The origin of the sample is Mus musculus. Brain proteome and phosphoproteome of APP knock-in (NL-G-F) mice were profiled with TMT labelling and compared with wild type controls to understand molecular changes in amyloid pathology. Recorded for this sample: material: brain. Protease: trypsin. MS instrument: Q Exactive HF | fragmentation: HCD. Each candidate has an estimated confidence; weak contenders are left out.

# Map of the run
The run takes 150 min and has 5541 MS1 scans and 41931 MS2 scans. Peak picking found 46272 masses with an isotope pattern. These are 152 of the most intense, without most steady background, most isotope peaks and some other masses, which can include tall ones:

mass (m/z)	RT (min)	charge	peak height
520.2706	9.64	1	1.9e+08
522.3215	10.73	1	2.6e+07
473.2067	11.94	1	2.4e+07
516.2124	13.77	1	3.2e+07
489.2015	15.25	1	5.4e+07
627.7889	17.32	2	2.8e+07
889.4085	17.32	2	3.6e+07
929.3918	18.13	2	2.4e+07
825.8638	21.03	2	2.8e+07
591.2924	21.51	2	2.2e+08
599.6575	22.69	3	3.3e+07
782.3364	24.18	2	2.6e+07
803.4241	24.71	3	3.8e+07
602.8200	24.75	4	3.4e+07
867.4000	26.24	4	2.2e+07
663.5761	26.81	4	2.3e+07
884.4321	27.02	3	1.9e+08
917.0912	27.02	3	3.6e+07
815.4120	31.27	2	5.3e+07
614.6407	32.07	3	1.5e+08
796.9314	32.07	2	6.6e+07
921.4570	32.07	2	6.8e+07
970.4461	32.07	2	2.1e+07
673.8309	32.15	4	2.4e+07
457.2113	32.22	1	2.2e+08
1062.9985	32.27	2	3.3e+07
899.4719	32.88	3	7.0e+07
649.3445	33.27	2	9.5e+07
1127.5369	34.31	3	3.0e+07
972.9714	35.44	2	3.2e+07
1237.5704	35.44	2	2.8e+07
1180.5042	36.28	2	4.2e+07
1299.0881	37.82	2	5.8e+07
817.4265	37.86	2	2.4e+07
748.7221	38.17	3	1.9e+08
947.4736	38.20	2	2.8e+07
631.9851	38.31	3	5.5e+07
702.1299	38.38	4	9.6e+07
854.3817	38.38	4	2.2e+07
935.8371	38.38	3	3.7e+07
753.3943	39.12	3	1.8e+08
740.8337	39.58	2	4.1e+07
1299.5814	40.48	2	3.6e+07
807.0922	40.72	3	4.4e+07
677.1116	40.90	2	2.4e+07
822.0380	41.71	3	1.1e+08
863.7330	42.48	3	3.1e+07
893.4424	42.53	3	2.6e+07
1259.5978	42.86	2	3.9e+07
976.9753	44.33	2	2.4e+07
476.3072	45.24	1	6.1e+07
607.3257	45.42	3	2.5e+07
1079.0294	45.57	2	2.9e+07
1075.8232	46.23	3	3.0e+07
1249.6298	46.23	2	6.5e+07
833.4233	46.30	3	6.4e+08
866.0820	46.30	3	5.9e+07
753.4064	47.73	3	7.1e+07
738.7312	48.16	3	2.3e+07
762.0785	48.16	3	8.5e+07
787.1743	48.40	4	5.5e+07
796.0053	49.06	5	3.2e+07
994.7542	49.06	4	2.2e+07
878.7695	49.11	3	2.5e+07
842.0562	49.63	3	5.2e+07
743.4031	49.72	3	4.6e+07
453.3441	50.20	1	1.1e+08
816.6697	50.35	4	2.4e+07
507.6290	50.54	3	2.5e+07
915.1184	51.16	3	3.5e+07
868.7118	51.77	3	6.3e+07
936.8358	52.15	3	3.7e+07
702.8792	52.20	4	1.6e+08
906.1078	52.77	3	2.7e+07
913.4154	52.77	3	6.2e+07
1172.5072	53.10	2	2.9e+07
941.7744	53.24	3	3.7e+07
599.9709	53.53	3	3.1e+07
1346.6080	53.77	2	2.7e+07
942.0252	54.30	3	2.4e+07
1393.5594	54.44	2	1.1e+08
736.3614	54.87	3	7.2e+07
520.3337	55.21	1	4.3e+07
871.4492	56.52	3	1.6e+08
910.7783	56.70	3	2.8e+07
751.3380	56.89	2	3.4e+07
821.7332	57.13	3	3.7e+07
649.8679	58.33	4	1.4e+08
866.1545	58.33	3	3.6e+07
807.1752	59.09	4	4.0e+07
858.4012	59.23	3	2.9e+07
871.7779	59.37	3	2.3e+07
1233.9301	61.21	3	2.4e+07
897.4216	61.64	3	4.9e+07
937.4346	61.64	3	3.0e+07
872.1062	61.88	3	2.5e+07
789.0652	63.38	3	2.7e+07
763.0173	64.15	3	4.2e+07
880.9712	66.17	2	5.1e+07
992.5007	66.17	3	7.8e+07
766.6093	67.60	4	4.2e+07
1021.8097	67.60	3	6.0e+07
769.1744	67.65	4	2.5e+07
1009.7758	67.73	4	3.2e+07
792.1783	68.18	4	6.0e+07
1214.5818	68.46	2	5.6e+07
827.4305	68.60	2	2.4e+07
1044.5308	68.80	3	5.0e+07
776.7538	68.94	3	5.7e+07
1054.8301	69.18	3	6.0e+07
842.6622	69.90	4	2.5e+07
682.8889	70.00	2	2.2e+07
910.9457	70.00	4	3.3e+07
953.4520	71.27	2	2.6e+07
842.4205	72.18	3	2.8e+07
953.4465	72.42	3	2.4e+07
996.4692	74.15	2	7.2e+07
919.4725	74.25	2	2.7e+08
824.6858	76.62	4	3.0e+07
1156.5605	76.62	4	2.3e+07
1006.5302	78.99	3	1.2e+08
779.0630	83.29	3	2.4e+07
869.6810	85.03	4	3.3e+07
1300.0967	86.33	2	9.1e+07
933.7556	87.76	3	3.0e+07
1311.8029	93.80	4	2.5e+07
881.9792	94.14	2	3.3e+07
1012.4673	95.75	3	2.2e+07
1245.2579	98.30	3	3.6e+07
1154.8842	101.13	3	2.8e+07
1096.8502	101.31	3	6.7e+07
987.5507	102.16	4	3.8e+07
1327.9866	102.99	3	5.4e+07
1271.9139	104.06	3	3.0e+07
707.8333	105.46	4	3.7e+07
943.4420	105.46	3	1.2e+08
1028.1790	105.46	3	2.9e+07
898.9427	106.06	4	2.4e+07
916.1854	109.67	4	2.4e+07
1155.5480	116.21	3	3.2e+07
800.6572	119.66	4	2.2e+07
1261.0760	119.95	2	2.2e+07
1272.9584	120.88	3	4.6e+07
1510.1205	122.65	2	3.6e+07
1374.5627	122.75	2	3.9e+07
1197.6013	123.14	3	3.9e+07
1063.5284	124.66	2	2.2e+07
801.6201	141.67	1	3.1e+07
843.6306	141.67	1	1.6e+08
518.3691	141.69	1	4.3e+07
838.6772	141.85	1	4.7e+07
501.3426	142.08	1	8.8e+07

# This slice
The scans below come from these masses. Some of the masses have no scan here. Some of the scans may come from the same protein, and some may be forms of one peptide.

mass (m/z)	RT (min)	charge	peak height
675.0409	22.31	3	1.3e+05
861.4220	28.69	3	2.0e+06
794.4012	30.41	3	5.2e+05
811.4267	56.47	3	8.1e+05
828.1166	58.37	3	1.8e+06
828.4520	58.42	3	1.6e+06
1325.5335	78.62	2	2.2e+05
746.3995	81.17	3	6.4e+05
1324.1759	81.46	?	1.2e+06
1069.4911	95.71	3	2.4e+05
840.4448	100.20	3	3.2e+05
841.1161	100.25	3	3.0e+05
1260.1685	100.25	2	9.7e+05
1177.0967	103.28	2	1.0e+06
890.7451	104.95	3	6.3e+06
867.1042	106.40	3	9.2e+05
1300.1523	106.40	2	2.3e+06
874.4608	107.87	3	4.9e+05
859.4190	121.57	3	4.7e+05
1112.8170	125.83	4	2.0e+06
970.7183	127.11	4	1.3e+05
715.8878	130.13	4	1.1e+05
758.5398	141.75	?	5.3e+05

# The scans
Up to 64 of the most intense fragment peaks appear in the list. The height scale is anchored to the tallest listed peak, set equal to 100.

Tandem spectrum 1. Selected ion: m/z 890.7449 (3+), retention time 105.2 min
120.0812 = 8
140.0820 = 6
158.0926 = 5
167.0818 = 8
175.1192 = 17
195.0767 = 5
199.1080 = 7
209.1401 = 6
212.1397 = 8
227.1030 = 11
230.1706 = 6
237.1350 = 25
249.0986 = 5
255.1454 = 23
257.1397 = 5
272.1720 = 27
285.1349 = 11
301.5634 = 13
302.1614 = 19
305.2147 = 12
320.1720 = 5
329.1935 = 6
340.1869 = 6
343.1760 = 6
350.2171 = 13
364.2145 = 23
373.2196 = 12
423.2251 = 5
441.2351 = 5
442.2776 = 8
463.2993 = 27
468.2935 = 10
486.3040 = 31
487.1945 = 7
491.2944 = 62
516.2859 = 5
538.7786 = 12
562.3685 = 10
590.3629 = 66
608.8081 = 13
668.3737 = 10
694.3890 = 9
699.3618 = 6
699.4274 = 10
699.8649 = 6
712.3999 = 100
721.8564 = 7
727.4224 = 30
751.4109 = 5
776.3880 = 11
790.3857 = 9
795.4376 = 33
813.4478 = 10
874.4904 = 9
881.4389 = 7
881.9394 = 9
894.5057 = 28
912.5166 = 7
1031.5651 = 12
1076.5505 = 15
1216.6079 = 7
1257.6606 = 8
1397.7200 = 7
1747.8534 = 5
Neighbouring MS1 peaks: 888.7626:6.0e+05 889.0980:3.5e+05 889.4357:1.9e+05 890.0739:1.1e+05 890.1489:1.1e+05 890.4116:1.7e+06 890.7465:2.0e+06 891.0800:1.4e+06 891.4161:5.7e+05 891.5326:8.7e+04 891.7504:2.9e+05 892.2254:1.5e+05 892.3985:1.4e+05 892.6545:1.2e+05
Rank 1: [+304.2071]-AQQELT[+79.9663]SNVC[+58.0055]LS[+79.9663]ILNDFPR
Confidence: 0.10
Runners-up: [+304.2071]-AQQELTS[+79.9663]NVC[+58.0055]LS[+79.9663]ILNDFPR, 0.10; [+304.2071]-AQQELT[+79.9663]S[+79.9663]NVC[+58.0055]LSILNDFPR, 0.05
Source protein: Processing of 1, ribonuclease P/MRP family, (S. cerevisiae) (Pop1, Q8K205), if the peptide is right
Annotation, taking the likeliest candidate: 175.1192 y1+; 272.1720 y2+; 874.4904 b5+; 158.0926 y1-NH3+; 255.1454 y2-NH3+; 486.3040 b2-H2O+; 1257.6606 b9-H3PO4+; 120.0812 F immonium; 305.2147 cleaved tag

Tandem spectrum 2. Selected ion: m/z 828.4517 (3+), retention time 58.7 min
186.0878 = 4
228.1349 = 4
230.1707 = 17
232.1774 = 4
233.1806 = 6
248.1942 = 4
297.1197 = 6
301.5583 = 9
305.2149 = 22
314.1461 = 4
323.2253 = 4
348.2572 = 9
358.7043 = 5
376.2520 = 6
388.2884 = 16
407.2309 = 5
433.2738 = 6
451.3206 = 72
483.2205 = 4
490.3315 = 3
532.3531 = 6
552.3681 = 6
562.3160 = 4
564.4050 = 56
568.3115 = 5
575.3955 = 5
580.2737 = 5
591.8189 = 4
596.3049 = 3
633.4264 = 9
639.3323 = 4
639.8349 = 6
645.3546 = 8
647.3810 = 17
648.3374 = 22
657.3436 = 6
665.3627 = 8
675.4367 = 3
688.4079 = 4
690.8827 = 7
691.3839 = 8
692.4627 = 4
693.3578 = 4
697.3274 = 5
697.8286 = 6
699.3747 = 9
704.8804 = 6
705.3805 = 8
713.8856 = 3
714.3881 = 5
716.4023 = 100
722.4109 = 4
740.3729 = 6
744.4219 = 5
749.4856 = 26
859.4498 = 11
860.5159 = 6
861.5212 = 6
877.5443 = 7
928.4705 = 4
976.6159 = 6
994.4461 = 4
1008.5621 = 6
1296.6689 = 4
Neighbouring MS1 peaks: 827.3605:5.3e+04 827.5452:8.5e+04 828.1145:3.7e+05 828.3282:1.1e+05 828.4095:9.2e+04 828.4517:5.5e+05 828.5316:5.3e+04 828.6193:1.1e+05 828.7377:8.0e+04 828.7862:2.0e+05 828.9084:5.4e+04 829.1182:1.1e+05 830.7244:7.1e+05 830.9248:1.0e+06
Rank 1: (+304.21)-ARDS(+79.97)PPPSSNIVQGQIK(+304.21) via the M+1 peak
Confidence: 0.99
Source protein: WD repeat-containing protein 7 (Wdr7, Q920I9)
Annotation: 451.3206 y1+; 564.4050 y2+; 692.4627 y3+; 749.4856 y4+; 877.5443 y5+; 976.6159 y6+; 376.2520 b1+; 532.3531 b2+; 647.3810 b3+; 697.3274 b10++; 675.4367 y3-NH3+; 860.5159 y5-NH3+; 716.4023 b4-H3PO4+; 358.7043 b4-H3PO4++; 407.2309 b5-H3PO4++; 648.3374 b10-H3PO4++; 704.8804 b11-H3PO4++; 348.2572 a1+; 186.0878 int. QG; 228.1349 int. NI; 314.1461 int. QGQ; 483.2205 int. PPSSN; 580.2737 int. PPPSSN; 596.3049 int. PPSSNI; 305.2149 cleaved tag; 697.8286 b10++ iso1; 705.3805 b11-H3PO4++ iso1; 861.5212 y5-NH3+ iso1

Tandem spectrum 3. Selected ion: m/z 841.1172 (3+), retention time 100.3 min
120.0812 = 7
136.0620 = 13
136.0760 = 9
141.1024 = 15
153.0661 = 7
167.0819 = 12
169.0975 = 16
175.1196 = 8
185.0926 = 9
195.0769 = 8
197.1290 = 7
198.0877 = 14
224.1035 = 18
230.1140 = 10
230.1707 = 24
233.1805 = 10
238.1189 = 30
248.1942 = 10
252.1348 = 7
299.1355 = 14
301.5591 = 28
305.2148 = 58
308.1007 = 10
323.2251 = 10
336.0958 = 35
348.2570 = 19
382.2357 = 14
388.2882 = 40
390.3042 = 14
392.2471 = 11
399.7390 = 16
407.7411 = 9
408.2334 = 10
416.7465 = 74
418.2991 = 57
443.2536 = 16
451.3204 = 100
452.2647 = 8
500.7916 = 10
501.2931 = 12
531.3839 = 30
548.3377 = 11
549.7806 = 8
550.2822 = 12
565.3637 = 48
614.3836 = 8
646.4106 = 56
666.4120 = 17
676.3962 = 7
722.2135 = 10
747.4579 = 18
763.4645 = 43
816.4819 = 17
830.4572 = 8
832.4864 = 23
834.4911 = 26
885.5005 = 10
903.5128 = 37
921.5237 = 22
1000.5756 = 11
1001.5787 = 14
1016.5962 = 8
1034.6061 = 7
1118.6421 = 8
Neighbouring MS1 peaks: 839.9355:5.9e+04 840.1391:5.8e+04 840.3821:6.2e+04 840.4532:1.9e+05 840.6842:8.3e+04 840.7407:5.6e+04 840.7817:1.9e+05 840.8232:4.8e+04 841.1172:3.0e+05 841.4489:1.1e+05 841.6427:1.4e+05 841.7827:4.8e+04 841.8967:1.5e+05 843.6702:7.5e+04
Rank 1: (+304.21)-ILDTSSLTQSAPAS(+79.97)PTNK(+304.21) via the M+2 peak
Confidence: 0.99
Source protein: Regulatory-associated protein of mTOR (Rptor, Q8K4Q0)
Annotation: 451.3204 y1+; 565.3637 y2+; 666.4120 y3+; 763.4645 y4+; 382.2357 y4++; 549.7806 y7++; 418.2991 b1+; 531.3839 b2+; 646.4106 b3+; 747.4579 b4+; 834.4911 b5+; 921.5237 b6+; 1034.6061 b7+; 548.3377 y2-NH3+; 832.4864 y5-H3PO4+; 416.7465 y5-H3PO4++; 452.2647 y6-H3PO4++; 1000.5756 y7-H3PO4+; 500.7916 y7-H3PO4++; 816.4819 b5-H2O+; 903.5128 b6-H2O+; 1016.5962 b7-H2O+; 390.3042 a1+; 141.1024 int. AP-CO; 169.0975 int. AP; 230.1140 int. TQ; 336.0958 int. PAS(+79.97); 305.2148 cleaved tag; 501.2931 y7-H3PO4++ iso1; 550.2822 y7++ iso1; 1001.5787 y7-H3PO4+ iso1

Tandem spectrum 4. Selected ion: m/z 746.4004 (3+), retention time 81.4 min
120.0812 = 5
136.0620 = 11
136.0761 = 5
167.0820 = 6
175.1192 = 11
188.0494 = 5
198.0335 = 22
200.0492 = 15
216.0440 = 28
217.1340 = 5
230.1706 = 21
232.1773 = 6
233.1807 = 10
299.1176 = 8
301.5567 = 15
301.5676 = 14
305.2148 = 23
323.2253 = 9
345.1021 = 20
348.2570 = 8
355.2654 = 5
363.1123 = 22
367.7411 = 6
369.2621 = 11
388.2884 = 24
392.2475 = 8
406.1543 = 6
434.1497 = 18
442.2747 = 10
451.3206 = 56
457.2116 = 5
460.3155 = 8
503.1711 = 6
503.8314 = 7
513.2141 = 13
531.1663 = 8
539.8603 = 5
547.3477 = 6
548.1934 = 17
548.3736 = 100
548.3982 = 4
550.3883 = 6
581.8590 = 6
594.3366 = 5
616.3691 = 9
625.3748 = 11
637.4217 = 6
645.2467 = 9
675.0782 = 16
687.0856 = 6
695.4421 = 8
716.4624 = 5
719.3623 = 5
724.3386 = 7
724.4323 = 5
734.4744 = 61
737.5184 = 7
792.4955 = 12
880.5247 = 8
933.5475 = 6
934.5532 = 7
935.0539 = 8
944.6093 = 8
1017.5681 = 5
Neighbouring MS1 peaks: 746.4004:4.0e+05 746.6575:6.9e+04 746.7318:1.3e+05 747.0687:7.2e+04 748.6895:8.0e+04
Rank 1: (+304.21)-K(+304.21)IS(+79.97)SSSS(+79.97)PFPK(+304.21)
Confidence: 0.70
Runners-up: (+304.21)-K(+304.21)IS(+79.97)SSS(+79.97)SPFPK(+304.21), 0.15; (+304.21)-K(+304.21)ISS(+79.97)SSS(+79.97)PFPK(+304.21), 0.05
Source protein: Protein sprouty homolog 3 (Spry3, Q3UUD2)
Annotation, taking the likeliest candidate: 451.3206 y1+; 548.3736 y2+; 695.4421 y3+; 792.4955 y4+; 737.5184 b1+; 369.2621 b1++; 460.3155 b3-H3PO4++; 503.8314 b4-H3PO4++; 547.3477 b5-H3PO4++; 120.0812 F immonium; 305.2148 cleaved tag

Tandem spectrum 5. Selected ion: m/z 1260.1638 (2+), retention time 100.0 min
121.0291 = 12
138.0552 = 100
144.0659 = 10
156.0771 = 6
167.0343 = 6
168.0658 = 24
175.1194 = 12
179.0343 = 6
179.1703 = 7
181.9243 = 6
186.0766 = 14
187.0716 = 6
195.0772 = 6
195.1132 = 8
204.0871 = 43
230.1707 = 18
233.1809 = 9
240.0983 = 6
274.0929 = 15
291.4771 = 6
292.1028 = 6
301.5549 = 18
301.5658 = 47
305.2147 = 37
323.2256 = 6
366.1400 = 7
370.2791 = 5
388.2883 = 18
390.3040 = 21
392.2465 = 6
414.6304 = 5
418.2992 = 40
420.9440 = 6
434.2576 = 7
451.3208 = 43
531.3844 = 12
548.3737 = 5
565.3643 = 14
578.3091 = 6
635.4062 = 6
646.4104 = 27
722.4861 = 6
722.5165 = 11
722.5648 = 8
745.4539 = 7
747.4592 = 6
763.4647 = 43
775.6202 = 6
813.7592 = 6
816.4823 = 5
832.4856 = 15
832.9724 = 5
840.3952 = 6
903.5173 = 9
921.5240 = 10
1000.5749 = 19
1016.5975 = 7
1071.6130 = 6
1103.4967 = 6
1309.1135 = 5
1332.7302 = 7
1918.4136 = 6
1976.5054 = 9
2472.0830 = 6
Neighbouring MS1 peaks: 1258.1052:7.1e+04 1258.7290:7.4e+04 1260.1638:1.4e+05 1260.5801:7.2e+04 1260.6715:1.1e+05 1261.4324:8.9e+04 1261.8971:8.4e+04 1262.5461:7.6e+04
Rank 1: (+304.21)-ILDTSSLTQSAPAS(+79.97)PTNK(+304.21)
Confidence: 0.99
Source protein: Regulatory-associated protein of mTOR (Rptor, Q8K4Q0)
Annotation: 451.3208 y1+; 565.3643 y2+; 763.4647 y4+; 418.2992 b1+; 531.3844 b2+; 646.4104 b3+; 747.4592 b4+; 921.5240 b6+; 745.4539 y4-H2O+; 832.4856 y5-H3PO4+; 1000.5749 y7-H3PO4+; 1071.6130 y8-H3PO4+; 816.4823 b5-H2O+; 903.5173 b6-H2O+; 1016.5975 b7-H2O+; 1332.7302 b10-H2O+; 390.3040 a1+; 305.2147 cleaved tag

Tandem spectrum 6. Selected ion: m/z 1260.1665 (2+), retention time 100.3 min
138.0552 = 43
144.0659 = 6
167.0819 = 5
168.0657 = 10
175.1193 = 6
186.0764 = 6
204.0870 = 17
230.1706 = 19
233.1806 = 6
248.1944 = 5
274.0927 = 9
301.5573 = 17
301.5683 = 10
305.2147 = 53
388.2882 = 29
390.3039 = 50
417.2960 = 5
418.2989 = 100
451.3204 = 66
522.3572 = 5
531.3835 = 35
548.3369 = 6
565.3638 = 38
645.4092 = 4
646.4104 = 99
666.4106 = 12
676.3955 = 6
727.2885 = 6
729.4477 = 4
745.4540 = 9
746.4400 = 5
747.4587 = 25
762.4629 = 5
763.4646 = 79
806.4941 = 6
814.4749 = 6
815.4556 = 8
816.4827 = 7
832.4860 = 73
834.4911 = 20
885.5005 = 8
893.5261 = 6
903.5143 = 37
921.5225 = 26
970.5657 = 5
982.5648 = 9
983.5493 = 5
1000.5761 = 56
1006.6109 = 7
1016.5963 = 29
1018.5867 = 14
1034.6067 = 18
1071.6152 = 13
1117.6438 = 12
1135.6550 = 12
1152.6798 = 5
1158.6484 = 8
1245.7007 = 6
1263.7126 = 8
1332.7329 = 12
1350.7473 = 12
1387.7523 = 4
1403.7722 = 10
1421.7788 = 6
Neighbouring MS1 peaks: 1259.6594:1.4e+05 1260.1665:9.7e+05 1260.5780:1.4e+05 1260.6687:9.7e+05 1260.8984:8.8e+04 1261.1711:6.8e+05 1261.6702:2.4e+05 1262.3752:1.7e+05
Same precursor as scan 5 and at about the same time. The peaks in common include that scan's b1+, b2+, b3+, b4+, b6+, y1+, y2+ and y4+.
Rank 1: (+304.21)-ILDTSSLTQSAPAS(+79.97)PTNK(+304.21)
Confidence: 0.99
Source protein: Regulatory-associated protein of mTOR (Rptor, Q8K4Q0)
Annotation: 451.3204 y1+; 565.3638 y2+; 666.4106 y3+; 763.4646 y4+; 418.2989 b1+; 531.3835 b2+; 646.4104 b3+; 747.4587 b4+; 834.4911 b5+; 921.5225 b6+; 1034.6067 b7+; 1135.6550 b8+; 1263.7126 b9+; 1350.7473 b10+; 1421.7788 b11+; 548.3369 y2-NH3+; 745.4540 y4-H2O+; 746.4400 y4-NH3+; 832.4860 y5-H3PO4+; 1000.5761 y7-H3PO4+; 1071.6152 y8-H3PO4+; 1158.6484 y9-H3PO4+; 1387.7523 y11-H3PO4+; 729.4477 b4-H2O+; 816.4827 b5-H2O+; 903.5143 b6-H2O+; 1016.5963 b7-H2O+; 1117.6438 b8-H2O+; 1245.7007 b9-H2O+; 1332.7329 b10-H2O+; 1403.7722 b11-H2O+; 390.3039 a1+; 806.4941 a5+; 893.5261 a6+; 1006.6109 a7+; 305.2147 cleaved tag

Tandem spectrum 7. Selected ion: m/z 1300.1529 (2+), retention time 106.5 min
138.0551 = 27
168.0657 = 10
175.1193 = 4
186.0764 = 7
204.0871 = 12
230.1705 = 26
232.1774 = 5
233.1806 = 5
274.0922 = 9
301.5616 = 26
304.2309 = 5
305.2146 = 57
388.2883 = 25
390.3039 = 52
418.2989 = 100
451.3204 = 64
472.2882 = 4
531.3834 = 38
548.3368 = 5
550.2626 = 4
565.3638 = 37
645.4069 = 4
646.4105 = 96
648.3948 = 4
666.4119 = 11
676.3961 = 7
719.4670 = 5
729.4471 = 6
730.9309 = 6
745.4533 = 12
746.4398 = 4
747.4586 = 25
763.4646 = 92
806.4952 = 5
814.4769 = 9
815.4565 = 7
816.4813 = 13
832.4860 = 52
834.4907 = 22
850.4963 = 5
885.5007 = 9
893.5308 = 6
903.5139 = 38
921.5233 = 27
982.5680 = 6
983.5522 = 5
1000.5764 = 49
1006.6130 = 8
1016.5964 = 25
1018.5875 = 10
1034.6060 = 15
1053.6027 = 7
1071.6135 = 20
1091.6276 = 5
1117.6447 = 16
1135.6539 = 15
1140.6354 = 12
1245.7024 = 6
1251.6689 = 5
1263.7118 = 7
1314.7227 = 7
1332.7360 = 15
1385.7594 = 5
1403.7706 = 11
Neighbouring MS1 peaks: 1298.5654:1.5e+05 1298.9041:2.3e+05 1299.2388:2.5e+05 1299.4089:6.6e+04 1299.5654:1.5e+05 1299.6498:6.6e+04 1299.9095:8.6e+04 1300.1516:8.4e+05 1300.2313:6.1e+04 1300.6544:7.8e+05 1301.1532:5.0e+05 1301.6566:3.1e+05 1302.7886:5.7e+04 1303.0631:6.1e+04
Compared with scan 6, the neutral mass is about 79.97 Da heavier. Shared peaks include that scan's b6+, b7+, b8+, b9+, y1+, y2+, y3+ and y4+.
Rank 1: (+304.21)-ILDTSSLTQS(+79.97)APAS(+79.97)PTNK(+304.21)
Confidence: 0.99
Source protein: Regulatory-associated protein of mTOR (Rptor, Q8K4Q0)
Annotation: 451.3204 y1+; 565.3638 y2+; 666.4119 y3+; 763.4646 y4+; 418.2989 b1+; 531.3834 b2+; 646.4105 b3+; 747.4586 b4+; 834.4907 b5+; 921.5233 b6+; 1034.6060 b7+; 1135.6539 b8+; 1263.7118 b9+; 548.3368 y2-NH3+; 648.3948 y3-H2O+; 745.4533 y4-H2O+; 746.4398 y4-NH3+; 832.4860 y5-H3PO4+; 1000.5764 y7-H3PO4+; 1071.6135 y8-H3PO4+; 729.4471 b4-H2O+; 816.4813 b5-H2O+; 903.5139 b6-H2O+; 1016.5964 b7-H2O+; 1117.6447 b8-H2O+; 1245.7024 b9-H2O+; 1332.7360 b10-H3PO4+; 1403.7706 b11-H3PO4+; 390.3039 a1+; 719.4670 a4+; 806.4952 a5+; 893.5308 a6+; 1006.6130 a7+; 305.2146 cleaved tag

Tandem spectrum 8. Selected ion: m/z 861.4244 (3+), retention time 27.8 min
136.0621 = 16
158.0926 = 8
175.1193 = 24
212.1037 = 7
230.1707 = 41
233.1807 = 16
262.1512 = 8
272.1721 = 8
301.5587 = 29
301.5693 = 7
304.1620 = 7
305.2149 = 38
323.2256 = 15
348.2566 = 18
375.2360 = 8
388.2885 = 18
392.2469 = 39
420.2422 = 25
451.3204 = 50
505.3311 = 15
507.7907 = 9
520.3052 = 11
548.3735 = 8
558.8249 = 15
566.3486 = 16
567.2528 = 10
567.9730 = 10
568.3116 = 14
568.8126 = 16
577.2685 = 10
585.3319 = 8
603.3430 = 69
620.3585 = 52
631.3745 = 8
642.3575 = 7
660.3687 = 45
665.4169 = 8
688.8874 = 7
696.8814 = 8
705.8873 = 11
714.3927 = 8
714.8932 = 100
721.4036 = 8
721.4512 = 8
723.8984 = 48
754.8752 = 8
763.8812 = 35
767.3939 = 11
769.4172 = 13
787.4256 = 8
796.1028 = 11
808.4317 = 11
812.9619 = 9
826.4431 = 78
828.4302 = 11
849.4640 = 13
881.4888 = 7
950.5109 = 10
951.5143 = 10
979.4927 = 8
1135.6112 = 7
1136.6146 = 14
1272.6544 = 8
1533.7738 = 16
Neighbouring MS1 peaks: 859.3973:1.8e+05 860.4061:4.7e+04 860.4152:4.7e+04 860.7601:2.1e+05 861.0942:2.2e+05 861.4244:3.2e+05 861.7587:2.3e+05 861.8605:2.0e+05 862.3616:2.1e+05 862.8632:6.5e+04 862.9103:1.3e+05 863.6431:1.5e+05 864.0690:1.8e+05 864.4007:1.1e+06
Rank 1: (+304.21)-SIDTQTPGGADK(+304.21)GS(+79.97)NNSSR via the M+2 peak
Confidence: 0.85
Runners-up: (+304.21)-SIDTQTPGGADK(+304.21)GSNNS(+79.97)SR via the M+2 peak, 0.05
Source protein: Protein FAM117B (Fam117b, Q3U3E2)
Annotation, taking the likeliest candidate: 175.1193 y1+; 262.1512 y2+; 577.2685 y5+; 392.2469 b1+; 505.3311 b2+; 620.3585 b3+; 721.4036 b4+; 849.4640 b5+; 950.5109 b6+; 158.0926 y1-NH3+; 1135.6112 y8-H3PO4+; 568.3116 y8-H3PO4++; 881.4888 b12-H2O++; 305.2149 cleaved tag; 568.8126 y8-H3PO4++ iso1; 951.5143 b6+ iso1; 1136.6146 y8-H3PO4+ iso1

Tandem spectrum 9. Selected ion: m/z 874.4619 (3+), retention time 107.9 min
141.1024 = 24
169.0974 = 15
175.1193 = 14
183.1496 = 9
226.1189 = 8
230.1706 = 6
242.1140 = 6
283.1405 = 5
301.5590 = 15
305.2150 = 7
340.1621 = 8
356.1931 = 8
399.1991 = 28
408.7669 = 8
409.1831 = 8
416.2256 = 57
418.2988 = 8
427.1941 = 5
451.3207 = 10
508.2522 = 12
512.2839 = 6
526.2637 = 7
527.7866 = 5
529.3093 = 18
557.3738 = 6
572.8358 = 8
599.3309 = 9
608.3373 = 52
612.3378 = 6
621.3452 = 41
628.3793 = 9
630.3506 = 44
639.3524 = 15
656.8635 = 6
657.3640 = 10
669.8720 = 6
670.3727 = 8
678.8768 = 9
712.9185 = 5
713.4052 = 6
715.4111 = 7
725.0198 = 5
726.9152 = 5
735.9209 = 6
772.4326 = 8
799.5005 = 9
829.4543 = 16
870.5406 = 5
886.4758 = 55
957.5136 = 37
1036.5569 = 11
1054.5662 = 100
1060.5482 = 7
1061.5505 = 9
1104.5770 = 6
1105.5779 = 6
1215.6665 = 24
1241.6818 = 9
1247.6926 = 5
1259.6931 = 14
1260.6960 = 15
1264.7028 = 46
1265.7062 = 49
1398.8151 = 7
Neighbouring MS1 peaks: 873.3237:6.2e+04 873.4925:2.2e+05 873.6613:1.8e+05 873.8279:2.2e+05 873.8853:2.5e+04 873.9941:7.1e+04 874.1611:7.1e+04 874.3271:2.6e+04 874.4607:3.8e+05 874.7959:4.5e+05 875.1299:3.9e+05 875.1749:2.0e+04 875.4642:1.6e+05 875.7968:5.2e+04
Rank 1: (+304.21)-LRLEAS(+79.97)TSDPLPAGGGSVLPGSR
Confidence: 0.45
Runners-up: (+304.21)-LRLEASTS(+79.97)DPLPAGGGSVLPGSR, 0.35; (+304.21)-LRLEAST(+79.97)SDPLPAGGGSVLPGSR, 0.20
Source protein: PH and SEC7 domain-containing protein 1 (Psd, Q5DTT2)
Annotation, taking the likeliest candidate: 175.1193 y1+; 416.2256 y4+; 529.3093 y5+; 628.3793 y6+; 715.4111 y7+; 772.4326 y8+; 829.4543 y9+; 886.4758 y10+; 957.5136 y11+; 1264.7028 y14+; 418.2988 b1+; 408.7669 b4++; 1054.5662 b6+; 527.7866 b6++; 399.1991 y4-NH3+; 512.2839 y5-NH3+; 557.3738 b2-NH3+; 799.5005 b4-NH3+; 870.5406 b5-NH3+; 1036.5569 b6-H2O+; 572.8358 b8-H3PO4++; 1259.6931 b9-H3PO4+; 630.3506 b9-H3PO4++; 678.8768 b10-H3PO4++; 141.1024 int. PA-CO; 169.0974 int. PA; 226.1189 int. PAG; 242.1140 int. PGS; 283.1405 int. PAGG; 340.1621 int. PAGGG; 427.1941 int. PAGGGS; 305.2150 cleaved tag; 1260.6960 b9-H3PO4+ iso1; 1265.7062 y14+ iso1

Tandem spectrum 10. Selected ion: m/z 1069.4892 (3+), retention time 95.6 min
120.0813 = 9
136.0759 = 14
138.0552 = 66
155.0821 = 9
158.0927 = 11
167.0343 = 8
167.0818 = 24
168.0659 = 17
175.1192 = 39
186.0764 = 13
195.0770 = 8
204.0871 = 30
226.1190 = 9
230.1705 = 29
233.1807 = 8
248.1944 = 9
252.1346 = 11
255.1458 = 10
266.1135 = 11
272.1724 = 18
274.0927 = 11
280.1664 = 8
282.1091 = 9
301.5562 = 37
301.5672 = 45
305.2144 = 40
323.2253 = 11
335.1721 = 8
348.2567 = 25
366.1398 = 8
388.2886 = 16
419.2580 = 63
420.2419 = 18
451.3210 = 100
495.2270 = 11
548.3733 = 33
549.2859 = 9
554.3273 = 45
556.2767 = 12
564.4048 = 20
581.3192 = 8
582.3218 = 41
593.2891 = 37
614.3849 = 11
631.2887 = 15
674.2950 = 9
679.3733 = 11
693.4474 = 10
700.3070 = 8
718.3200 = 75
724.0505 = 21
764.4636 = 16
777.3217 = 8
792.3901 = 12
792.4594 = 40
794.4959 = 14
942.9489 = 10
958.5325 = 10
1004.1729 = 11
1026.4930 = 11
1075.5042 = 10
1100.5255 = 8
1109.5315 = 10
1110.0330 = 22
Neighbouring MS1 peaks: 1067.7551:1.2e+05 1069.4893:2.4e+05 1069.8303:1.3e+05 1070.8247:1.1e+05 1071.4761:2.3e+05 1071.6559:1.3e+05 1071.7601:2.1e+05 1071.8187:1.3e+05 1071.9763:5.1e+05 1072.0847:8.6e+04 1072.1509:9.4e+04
Rank 1: [+304.2071]-NYPLPS[+79.9663]PAATEGGSLT[+79.9663]PVRDSPC[+58.0055]TPR via the M+1 peak
Confidence: 0.50
Runners-up: [+304.2071]-NYPLPS[+79.9663]PAATEGGS[+79.9663]LTPVRDSPC[+58.0055]TPR via the M+1 peak, 0.20; [+304.2071]-NYPLPS[+79.9663]PAAT[+79.9663]EGGSLTPVRDSPC[+58.0055]TPR via the M+1 peak, 0.15
Source protein: Regulatory-associated protein of mTOR (Rptor, Q8K4Q0)
Annotation, taking the likeliest candidate: 175.1192 y1+; 272.1724 y2+; 631.2887 y5+; 718.3200 y6+; 495.2270 y8++; 593.2891 y10++; 419.2580 b1+; 582.3218 b2+; 679.3733 b3+; 792.4594 b4+; 158.0927 y1-NH3+; 255.1458 y2-NH3+; 700.3070 y6-H2O+; 1026.4930 y20-H3PO4++; 958.5325 b6-H3PO4+; 554.3273 a2+; 764.4636 a4+; 136.0759 Y immonium; 305.2144 cleaved tag

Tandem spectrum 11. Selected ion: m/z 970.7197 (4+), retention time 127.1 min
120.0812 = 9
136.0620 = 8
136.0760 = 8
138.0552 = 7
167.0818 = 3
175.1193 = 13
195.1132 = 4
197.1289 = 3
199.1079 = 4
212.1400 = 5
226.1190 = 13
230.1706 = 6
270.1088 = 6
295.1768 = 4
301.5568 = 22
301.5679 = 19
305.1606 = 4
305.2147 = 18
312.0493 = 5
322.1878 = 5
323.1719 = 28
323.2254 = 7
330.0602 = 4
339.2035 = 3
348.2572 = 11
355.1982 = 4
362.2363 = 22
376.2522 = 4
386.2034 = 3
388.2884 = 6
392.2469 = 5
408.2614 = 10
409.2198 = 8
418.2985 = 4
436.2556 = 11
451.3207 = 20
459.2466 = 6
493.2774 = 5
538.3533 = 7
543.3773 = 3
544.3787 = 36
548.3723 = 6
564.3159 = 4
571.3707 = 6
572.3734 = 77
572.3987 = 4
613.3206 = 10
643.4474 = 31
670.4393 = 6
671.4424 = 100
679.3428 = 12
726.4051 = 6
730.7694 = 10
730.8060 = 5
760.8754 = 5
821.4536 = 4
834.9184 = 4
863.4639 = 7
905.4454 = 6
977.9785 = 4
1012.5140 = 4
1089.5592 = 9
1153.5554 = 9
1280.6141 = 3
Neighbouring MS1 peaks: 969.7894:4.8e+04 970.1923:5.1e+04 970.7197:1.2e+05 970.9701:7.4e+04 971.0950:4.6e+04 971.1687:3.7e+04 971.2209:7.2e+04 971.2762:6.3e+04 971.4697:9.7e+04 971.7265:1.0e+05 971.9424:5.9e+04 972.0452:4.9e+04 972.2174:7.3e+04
Rank 1: (+304.21)-GPLVPPQIGADGLYSS(+79.97)LPNGLGGT(+79.97)PEHLAM(+15.99)HFR via the M+1 peak
Confidence: 0.35
Runners-up: (+304.21)-GPLVPPQIGADGLYS(+79.97)SLPNGLGGT(+79.97)PEHLAM(+15.99)HFR via the M+1 peak, 0.25; (+304.21)-GPLVPPQIGADGLY(+79.97)SSLPNGLGGT(+79.97)PEHLAM(+15.99)HFR via the M+1 peak, 0.20; (+304.21)-GPLVPPQIGADGLY(+79.97)S(+79.97)SLPN(+0.98)GLGGTPEHLAM(+15.99)HFR, 0.05
Source protein: PH and SEC7 domain-containing protein 1 (Psd, Q5DTT2)
Annotation, taking the likeliest candidate: 175.1193 y1+; 322.1878 y2+; 459.2466 y3+; 1153.5554 y9+; 362.2363 b1+; 572.3734 b3+; 671.4424 b4+; 305.1606 y2-NH3+; 613.3206 y5-CH4SO+; 726.4051 y6-CH4SO+; 863.4639 y7-CH4SO+; 1089.5592 y9-CH4SO+; 760.8754 y14-H3PO4++; 544.3787 a3+; 643.4474 a4+; 195.1132 int. PP; 197.1289 int. VP; 226.1190 int. PQ; 323.1719 int. PPQ; 339.2035 int. PQI; 436.2556 int. PPQI; 493.2774 int. PPQIG; 564.3159 int. PPQIGA; 120.0812 F immonium; 136.0760 Y immonium; 305.2147 cleaved tag

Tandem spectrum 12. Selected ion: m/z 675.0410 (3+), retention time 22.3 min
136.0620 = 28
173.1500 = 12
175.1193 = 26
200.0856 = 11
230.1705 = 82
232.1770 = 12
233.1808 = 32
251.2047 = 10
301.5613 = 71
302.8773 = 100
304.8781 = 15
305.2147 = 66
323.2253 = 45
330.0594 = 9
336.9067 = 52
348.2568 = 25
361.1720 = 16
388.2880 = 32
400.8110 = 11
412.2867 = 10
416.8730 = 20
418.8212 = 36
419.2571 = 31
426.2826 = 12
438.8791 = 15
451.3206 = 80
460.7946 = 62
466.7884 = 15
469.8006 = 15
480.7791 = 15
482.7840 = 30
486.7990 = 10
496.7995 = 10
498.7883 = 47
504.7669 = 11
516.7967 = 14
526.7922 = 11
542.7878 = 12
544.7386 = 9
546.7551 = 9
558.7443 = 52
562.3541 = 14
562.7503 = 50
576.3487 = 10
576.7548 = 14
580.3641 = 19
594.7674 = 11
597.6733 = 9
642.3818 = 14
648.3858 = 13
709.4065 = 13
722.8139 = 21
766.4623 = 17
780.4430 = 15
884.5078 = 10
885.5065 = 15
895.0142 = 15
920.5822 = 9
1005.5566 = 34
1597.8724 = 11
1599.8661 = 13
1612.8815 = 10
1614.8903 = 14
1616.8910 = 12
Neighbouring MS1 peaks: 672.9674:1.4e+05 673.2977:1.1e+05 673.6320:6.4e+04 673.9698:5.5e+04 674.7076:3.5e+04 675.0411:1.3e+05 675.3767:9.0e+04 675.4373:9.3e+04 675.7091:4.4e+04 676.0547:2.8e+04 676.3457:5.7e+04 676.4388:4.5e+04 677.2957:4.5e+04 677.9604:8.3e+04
Rank 1: (+304.21)-NK(+304.21)S(+79.97)PQAEEK(+304.21)
Confidence: 0.99
Source protein: DnaJ homolog subfamily B member 4 (Dnajb4, Q9D832)
Annotation: 451.3206 y1+; 580.3641 y2+; 709.4065 y3+; 780.4430 y4+; 1005.5566 y6+; 419.2571 b1+; 426.2826 b2++; 562.3541 y2-H2O+; 920.5822 b3-H3PO4+; 460.7946 b3-H3PO4++; 642.3818 precursor-H3PO4+++; 305.2147 cleaved tag

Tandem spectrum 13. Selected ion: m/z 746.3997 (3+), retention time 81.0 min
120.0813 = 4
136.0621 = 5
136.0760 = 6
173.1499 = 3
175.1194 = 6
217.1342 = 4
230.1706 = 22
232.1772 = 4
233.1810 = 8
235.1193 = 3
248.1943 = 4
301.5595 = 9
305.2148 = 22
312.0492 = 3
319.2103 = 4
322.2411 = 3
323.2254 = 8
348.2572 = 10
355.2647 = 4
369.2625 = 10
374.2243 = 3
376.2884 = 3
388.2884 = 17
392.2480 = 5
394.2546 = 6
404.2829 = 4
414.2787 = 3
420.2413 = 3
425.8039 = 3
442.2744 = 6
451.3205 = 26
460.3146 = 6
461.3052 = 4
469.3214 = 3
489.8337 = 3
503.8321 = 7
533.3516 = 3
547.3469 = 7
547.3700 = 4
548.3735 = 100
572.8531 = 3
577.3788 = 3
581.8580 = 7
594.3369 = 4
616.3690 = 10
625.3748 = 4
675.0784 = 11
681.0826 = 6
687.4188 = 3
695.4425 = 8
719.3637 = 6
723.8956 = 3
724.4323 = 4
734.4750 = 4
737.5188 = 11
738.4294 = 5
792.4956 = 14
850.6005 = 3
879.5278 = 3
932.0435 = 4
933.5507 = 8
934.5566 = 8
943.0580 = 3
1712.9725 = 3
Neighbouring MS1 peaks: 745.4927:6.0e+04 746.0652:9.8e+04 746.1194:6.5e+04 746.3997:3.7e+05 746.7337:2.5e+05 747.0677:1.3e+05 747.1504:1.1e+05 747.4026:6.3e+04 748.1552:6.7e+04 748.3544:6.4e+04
Rank 1: (+304.21)-K(+304.21)IS(+79.97)SSS(+79.97)SPFPK(+304.21)
Confidence: 0.45
Runners-up: (+304.21)-K(+304.21)ISS(+79.97)SS(+79.97)SPFPK(+304.21), 0.25; (+304.21)-K(+304.21)IS(+79.97)SSSS(+79.97)PFPK(+304.21), 0.15; (+304.21)-K(+304.21)ISS(+79.97)SSS(+79.97)PFPK(+304.21), 0.10
Source protein: Protein sprouty homolog 3 (Spry3, Q3UUD2)
Annotation, taking the likeliest candidate: 451.3205 y1+; 548.3735 y2+; 695.4425 y3+; 792.4956 y4+; 879.5278 y5+; 737.5188 b1+; 369.2625 b1++; 850.6005 b2+; 425.8039 b2++; 460.3146 b3-H3PO4++; 503.8321 b4-H3PO4++; 547.3469 b5-H3PO4++; 120.0813 F immonium; 305.2148 cleaved tag

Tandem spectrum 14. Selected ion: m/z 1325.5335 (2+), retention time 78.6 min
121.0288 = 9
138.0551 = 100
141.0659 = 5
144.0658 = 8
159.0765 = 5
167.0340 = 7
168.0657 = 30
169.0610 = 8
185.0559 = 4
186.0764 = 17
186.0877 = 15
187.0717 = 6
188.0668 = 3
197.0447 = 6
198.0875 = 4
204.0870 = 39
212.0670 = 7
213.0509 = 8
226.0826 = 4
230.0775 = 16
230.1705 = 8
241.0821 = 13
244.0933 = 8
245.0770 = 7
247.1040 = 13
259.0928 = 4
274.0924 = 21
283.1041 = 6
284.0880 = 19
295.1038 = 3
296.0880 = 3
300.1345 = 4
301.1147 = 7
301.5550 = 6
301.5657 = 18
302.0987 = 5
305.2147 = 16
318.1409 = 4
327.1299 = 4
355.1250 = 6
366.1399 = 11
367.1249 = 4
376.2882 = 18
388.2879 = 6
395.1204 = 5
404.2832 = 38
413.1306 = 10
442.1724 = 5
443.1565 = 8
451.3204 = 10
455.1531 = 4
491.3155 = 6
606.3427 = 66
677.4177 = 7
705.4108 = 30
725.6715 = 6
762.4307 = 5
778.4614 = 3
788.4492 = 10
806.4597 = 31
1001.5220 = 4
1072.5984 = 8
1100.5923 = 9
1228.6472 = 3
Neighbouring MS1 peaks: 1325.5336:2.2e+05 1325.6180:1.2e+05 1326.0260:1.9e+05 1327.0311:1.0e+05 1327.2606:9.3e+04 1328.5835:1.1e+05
Rank 1: (+304.21)-VSDVTS(+79.97)SGVQS(+79.97)FDEEEGDANN
Confidence: 0.55
Runners-up: (+304.21)-VSDVTSS(+79.97)GVQS(+79.97)FDEEEGDANN, 0.25; (+304.21)-VSDVTS(+79.97)S(+79.97)GVQSFDEEEGDANN, 0.05
Source protein: Protein FAM131B (Fam131b, Q3TY60)
Annotation, taking the likeliest candidate: 247.1040 y2+; 318.1409 y3+; 404.2832 b1+; 491.3155 b2+; 606.3427 b3+; 705.4108 b4+; 806.4597 b5+; 230.0775 y2-NH3+; 301.1147 y3-NH3+; 788.4492 b5-H2O+; 376.2882 a1+; 677.4177 a4+; 778.4614 a5+; 244.0933 int. GDA; 284.0880 int. EGD-H2O; 302.0987 int. EGD; 455.1531 int. VTS(+79.97)S; 305.2147 cleaved tag

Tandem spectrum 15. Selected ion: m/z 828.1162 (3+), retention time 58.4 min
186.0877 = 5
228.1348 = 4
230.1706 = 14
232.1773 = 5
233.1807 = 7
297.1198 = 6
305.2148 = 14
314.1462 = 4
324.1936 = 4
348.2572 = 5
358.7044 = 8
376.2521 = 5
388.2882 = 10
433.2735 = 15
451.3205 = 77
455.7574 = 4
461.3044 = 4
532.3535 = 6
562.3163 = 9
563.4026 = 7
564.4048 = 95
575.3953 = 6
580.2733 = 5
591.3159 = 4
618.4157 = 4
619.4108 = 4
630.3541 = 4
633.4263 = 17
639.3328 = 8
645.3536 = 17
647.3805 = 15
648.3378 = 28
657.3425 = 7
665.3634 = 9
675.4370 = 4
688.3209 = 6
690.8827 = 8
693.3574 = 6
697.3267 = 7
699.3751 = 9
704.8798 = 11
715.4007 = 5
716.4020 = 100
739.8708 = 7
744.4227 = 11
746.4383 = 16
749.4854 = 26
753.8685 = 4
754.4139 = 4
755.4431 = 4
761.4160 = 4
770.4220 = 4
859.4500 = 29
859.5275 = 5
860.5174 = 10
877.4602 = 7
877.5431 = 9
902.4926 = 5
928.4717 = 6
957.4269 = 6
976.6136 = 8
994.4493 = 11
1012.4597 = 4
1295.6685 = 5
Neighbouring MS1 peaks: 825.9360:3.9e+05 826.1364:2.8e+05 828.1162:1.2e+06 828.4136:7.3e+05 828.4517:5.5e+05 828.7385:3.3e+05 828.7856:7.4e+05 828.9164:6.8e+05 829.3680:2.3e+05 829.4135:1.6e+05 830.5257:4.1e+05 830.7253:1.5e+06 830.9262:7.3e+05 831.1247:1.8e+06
Rank 1: (+304.21)-ARDS(+79.97)PPPSSNIVQGQIK(+304.21)
Confidence: 0.99
Source protein: WD repeat-containing protein 7 (Wdr7, Q920I9)
Annotation: 451.3205 y1+; 564.4048 y2+; 749.4854 y4+; 877.5431 y5+; 976.6136 y6+; 376.2521 b1+; 532.3535 b2+; 647.3805 b3+; 324.1936 b3++; 697.3267 b10++; 753.8685 b11++; 675.4370 y3-NH3+; 860.5174 y5-NH3+; 630.3541 b3-NH3+; 716.4020 b4-H3PO4+; 358.7044 b4-H3PO4++; 455.7574 b6-H3PO4++; 591.3159 b9-H3PO4++; 1295.6685 b10-H3PO4+; 648.3378 b10-H3PO4++; 688.3209 b10-H2O++; 704.8798 b11-H3PO4++; 754.4139 b12-H3PO4++; 348.2572 a1+; 186.0877 int. QG; 228.1348 int. NI; 314.1462 int. QGQ; 580.2733 int. PPPSSN; 305.2148 cleaved tag

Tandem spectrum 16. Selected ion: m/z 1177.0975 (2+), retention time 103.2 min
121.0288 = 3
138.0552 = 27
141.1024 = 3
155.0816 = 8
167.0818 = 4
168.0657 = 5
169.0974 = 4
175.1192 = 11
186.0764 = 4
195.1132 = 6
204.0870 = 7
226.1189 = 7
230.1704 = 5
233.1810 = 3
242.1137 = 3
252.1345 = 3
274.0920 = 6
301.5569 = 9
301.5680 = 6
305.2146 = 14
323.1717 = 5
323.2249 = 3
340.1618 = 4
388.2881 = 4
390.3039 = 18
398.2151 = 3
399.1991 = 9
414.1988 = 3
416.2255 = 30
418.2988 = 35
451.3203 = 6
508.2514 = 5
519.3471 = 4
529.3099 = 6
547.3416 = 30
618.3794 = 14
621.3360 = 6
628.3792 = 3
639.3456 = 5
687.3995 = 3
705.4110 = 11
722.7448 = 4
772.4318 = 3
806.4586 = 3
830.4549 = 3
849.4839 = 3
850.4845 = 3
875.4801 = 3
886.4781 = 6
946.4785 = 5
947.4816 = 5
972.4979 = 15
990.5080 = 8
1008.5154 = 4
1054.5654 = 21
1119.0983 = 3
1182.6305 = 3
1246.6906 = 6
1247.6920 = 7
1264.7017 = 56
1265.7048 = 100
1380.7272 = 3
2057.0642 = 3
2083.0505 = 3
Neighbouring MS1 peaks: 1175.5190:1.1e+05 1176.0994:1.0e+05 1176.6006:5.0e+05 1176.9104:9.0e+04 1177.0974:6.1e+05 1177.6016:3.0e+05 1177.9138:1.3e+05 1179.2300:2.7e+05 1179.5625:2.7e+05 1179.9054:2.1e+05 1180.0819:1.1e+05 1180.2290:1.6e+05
Rank 1: (+304.21)-LEASTS(+79.97)DPLPAGGGSVLPGSR via the M+1 peak
Confidence: 0.95
Source protein: PH and SEC7 domain-containing protein 1 (Psd, Q5DTT2)
Annotation: 175.1192 y1+; 416.2255 y4+; 529.3099 y5+; 628.3792 y6+; 772.4318 y8+; 886.4781 y10+; 1054.5654 y12+; 1264.7017 y14+; 418.2988 b1+; 547.3416 b2+; 618.3794 b3+; 705.4110 b4+; 806.4586 b5+; 398.2151 y4-H2O+; 399.1991 y4-NH3+; 1246.6906 y14-H2O+; 687.3995 b4-H2O+; 875.4801 b6-H3PO4+; 990.5080 b7-H3PO4+; 390.3039 a1+; 519.3471 a2+; 141.1024 int. PA-CO; 155.0816 int. PG; 169.0974 int. PA; 226.1189 int. PAG; 242.1137 int. PGS; 340.1618 int. PAGGG; 305.2146 cleaved tag; 1247.6920 y14-H2O+ iso1; 1265.7048 y14+ iso1

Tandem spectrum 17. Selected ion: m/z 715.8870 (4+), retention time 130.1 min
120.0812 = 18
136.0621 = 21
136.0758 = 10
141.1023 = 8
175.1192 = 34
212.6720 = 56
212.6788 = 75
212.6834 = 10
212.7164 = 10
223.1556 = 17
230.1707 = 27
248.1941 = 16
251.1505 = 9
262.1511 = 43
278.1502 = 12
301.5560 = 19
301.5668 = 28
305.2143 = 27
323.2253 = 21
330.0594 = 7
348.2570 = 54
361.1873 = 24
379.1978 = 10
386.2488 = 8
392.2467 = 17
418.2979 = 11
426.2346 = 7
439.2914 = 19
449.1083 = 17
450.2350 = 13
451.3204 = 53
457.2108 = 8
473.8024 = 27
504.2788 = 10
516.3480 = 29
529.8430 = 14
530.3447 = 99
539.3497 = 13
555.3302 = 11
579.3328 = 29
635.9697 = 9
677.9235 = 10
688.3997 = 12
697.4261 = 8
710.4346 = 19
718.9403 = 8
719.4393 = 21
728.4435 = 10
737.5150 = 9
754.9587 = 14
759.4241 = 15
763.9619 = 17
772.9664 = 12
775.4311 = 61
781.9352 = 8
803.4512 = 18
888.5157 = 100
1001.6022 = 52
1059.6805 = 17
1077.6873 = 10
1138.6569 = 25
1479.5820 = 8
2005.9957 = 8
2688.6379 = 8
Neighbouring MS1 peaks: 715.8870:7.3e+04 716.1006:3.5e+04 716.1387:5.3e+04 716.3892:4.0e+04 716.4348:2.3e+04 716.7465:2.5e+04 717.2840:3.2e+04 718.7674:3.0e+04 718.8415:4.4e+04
Rank 1: (+304.21)-K(+304.21)AS(+79.97)S(+79.97)LPPTTAHILSALLESR
Confidence: 0.50
Runners-up: (+304.21)-K(+304.21)AS(+79.97)SLPPTT(+79.97)AHILSALLESR, 0.25; (+304.21)-K(+304.21)AS(+79.97)SLPPT(+79.97)TAHILSALLESR, 0.20
Source protein: Dual 3',5'-cyclic-AMP and -GMP phosphodiesterase 11A (Pde11a, P0C1Q2)
Annotation, taking the likeliest candidate: 175.1192 y1+; 262.1511 y2+; 504.2788 y4+; 688.3997 y6+; 775.4311 y7+; 888.5157 y8+; 1001.6022 y9+; 1138.6569 y10+; 803.4512 y15++; 737.5150 b1+; 439.2914 b3-H3PO4++; 579.3328 b5-H3PO4++; 305.2143 cleaved tag

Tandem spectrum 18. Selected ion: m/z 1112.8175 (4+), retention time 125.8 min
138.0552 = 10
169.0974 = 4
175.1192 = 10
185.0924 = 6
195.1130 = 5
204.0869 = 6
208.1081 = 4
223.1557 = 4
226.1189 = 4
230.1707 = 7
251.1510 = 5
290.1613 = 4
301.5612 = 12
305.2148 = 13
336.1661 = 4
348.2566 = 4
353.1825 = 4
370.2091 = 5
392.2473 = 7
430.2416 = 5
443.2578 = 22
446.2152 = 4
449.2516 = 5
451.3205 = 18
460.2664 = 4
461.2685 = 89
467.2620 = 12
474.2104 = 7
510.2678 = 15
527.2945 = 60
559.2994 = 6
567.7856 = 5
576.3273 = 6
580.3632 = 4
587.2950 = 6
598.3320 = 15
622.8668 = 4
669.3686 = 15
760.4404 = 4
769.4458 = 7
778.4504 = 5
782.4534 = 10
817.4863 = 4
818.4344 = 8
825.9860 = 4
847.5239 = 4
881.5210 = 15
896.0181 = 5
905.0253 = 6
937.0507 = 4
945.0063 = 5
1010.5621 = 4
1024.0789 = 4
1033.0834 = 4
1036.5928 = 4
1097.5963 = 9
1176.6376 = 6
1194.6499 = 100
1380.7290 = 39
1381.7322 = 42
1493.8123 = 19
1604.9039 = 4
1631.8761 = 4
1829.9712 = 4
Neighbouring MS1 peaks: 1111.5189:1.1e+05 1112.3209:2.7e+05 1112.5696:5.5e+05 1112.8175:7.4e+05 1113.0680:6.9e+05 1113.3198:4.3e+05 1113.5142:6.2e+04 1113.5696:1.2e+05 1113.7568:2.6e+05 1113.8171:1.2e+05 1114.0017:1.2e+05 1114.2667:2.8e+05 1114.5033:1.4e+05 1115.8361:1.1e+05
Rank 1: (+304.21)-SS(+79.97)PPRPQPPPPLLGTVSS(+79.97)PSSSPTHLWPSEVIAAPPSAR via the M+2 peak
Confidence: 0.30
Runners-up: (+304.21)-SS(+79.97)PPRPQPPPPLLGTVSSPSSS(+79.97)PTHLWPSEVIAAPPSAR via the M+2 peak, 0.25; (+304.21)-SS(+79.97)PPRPQPPPPLLGTVSSPSS(+79.97)SPTHLWPSEVIAAPPSAR via the M+2 peak, 0.10; (+304.21)-SS(+79.97)PPRPQPPPPLLGTVSSPS(+79.97)SSPTHLWPSEVIAAPPSAR via the M+2 peak, 0.05
Source protein: Protein FAM117B (Fam117b, Q3U3E2), if the peptide is right
Annotation, taking the likeliest candidate: 175.1192 y1+; 430.2416 y4+; 527.2945 y5+; 598.3320 y6+; 669.3686 y7+; 782.4534 y8+; 881.5210 y9+; 1010.5621 y10+; 1097.5963 y11+; 1194.6499 y12+; 1380.7290 y13+; 1493.8123 y14+; 392.2473 b1+; 567.7856 b7++; 818.4344 b12++; 510.2678 y5-NH3+; 1176.6376 y12-H2O+; 461.2685 b2-H3PO4+; 1036.5928 b7-H3PO4+; 769.4458 b12-H3PO4++; 825.9860 b13-H3PO4++; 905.0253 b15-H3PO4++; 945.0063 b15-H2O++; 169.0974 int. AP; 185.0924 int. PS; 195.1130 int. PP; 223.1557 int. HL-CO; 226.1189 int. PQ; 251.1510 int. HL; 336.1661 int. PTH; 353.1825 int. APPS; 449.2516 int. PTHL; 576.3273 int. PPRPQ; 305.2148 cleaved tag; 1381.7322 y13+ iso1

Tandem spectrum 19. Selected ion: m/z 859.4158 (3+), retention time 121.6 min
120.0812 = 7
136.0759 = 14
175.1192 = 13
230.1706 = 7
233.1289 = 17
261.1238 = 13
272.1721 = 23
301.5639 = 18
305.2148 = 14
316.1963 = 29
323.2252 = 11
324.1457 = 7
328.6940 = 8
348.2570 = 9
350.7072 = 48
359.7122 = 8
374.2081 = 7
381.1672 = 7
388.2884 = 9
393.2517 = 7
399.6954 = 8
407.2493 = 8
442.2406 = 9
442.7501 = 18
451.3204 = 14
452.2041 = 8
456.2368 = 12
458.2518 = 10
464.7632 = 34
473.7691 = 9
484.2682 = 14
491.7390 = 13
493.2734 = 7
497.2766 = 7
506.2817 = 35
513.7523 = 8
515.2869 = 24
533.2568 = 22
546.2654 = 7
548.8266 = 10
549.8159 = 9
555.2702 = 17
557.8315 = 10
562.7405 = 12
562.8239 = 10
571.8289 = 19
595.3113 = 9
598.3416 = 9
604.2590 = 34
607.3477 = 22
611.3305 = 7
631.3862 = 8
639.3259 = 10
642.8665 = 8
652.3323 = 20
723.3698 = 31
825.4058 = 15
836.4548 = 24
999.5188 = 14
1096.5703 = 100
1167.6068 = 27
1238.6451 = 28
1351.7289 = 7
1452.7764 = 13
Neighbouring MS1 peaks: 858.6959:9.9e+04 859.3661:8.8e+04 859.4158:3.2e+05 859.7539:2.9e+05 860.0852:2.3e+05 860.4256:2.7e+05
Rank 1: (+304.21)-RTS(+79.97)S(+79.97)LDTLAAPYLAGHWPR
Confidence: 0.75
Runners-up: (+304.21)-RT(+79.97)SS(+79.97)LDTLAAPYLAGHWPR, 0.25
Source protein: Protein FAM117B (Fam117b, Q3U3E2)
Annotation, taking the likeliest candidate: 175.1192 y1+; 272.1721 y2+; 458.2518 y3+; 595.3113 y4+; 652.3323 y5+; 723.3698 y6+; 836.4548 y7+; 999.5188 y8+; 1096.5703 y9+; 1167.6068 y10+; 1238.6451 y11+; 1351.7289 y12+; 1452.7764 y13+; 562.7405 b6++; 631.3862 b3-H3PO4+; 316.1963 b3-H3PO4++; 399.6954 b4-H3PO4++; 456.2368 b5-H3PO4++; 513.7523 b6-H3PO4++; 604.2590 b7-H2O++; 233.1289 int. PY-CO; 261.1238 int. PY; 324.1457 int. HW; 374.2081 int. PYL; 381.1672 int. GHW; 452.2041 int. AGHW; 639.3259 int. PYLAGH; 136.0759 Y immonium; 305.2148 cleaved tag

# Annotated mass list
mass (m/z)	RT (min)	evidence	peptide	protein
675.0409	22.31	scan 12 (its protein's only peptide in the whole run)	(+304.21)-NK(+304.21)S(+79.97)PQAEEK(+304.21)	Dnajb4 (rests on one peptide)
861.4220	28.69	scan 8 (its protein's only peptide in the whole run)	(+304.21)-SIDTQTPGGADK(+304.21)GS(+79.97)NNSSR via the M+2 peak (site uncertain)	Fam117b (rests on one peptide)
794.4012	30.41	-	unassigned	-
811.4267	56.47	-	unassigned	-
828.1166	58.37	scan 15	(+304.21)-ARDS(+79.97)PPPSSNIVQGQIK(+304.21)	Wdr7
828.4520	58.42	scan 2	(+304.21)-ARDS(+79.97)PPPSSNIVQGQIK(+304.21) via the M+1 peak	Wdr7
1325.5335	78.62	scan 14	(+304.21)-VSDVTS(+79.97)SGVQS(+79.97)FDEEEGDANN (site uncertain)	Fam131b
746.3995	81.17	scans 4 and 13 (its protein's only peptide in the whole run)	(+304.21)-K(+304.21)IS(+79.97)SSSS(+79.97)PFPK(+304.21) (site uncertain)	Spry3 (rests on one peptide)
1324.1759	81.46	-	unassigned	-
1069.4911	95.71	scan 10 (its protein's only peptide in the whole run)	[+304.2071]-NYPLPS[+79.9663]PAATEGGSLT[+79.9663]PVRDSPC[+58.0055]TPR via the M+1 peak (site uncertain)	Rptor (rests on one peptide)
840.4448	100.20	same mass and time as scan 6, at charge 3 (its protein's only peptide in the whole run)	(+304.21)-ILDTSSLTQSAPAS(+79.97)PTNK(+304.21)	Rptor (rests on one peptide)
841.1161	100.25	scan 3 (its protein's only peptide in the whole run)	(+304.21)-ILDTSSLTQSAPAS(+79.97)PTNK(+304.21) via the M+2 peak	Rptor (rests on one peptide)
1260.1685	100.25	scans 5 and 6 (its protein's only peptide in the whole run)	(+304.21)-ILDTSSLTQSAPAS(+79.97)PTNK(+304.21)	Rptor (rests on one peptide)
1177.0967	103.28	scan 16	(+304.21)-LEASTS(+79.97)DPLPAGGGSVLPGSR via the M+1 peak	Psd
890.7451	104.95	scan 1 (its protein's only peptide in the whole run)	[+304.2071]-AQQELT[+79.9663]SNVC[+58.0055]LS[+79.9663]ILNDFPR (only a guess)	Pop1, if the peptide is right (rests on one peptide)
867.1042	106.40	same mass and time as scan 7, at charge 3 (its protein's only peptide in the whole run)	(+304.21)-ILDTSSLTQS(+79.97)APAS(+79.97)PTNK(+304.21)	Rptor (rests on one peptide)
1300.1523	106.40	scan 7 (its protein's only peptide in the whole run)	(+304.21)-ILDTSSLTQS(+79.97)APAS(+79.97)PTNK(+304.21)	Rptor (rests on one peptide)
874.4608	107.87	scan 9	(+304.21)-LRLEAS(+79.97)TSDPLPAGGGSVLPGSR (site uncertain)	Psd
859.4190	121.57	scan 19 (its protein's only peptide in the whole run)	(+304.21)-RTS(+79.97)S(+79.97)LDTLAAPYLAGHWPR (site uncertain)	Fam117b (rests on one peptide)
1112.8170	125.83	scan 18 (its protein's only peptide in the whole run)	(+304.21)-SS(+79.97)PPRPQPPPPLLGTVSS(+79.97)PSSSPTHLWPSEVIAAPPSAR via the M+2 peak (only a guess)	Fam117b, if the peptide is right (rests on one peptide)
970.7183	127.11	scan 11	(+304.21)-GPLVPPQIGADGLYSS(+79.97)LPNGLGGT(+79.97)PEHLAM(+15.99)HFR via the M+1 peak (modification uncertain)	Psd
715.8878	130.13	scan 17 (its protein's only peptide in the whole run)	(+304.21)-K(+304.21)AS(+79.97)S(+79.97)LPPTTAHILSALLESR (site uncertain)	Pde11a (rests on one peptide)
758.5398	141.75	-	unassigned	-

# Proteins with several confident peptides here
- Scans 3, 5, 6, 7 and 10: 2 peptides of Regulatory-associated protein of mTOR (Rptor, Q8K4Q0). These scans cover residues 691-716 and 850-867 of its 1335 residues.
- Scans 8 and 19: 2 peptides of Protein FAM117B (Fam117b, Q3U3E2). These scans cover residues 213-231 and 386-404 of its 584 residues. Scan 18 may belong here too.
- Scans 9, 11 and 16: 3 peptides of PH and SEC7 domain-containing protein 1 (Psd, Q5DTT2). These scans cover residues 149-171 and 176-208 of its 1024 residues.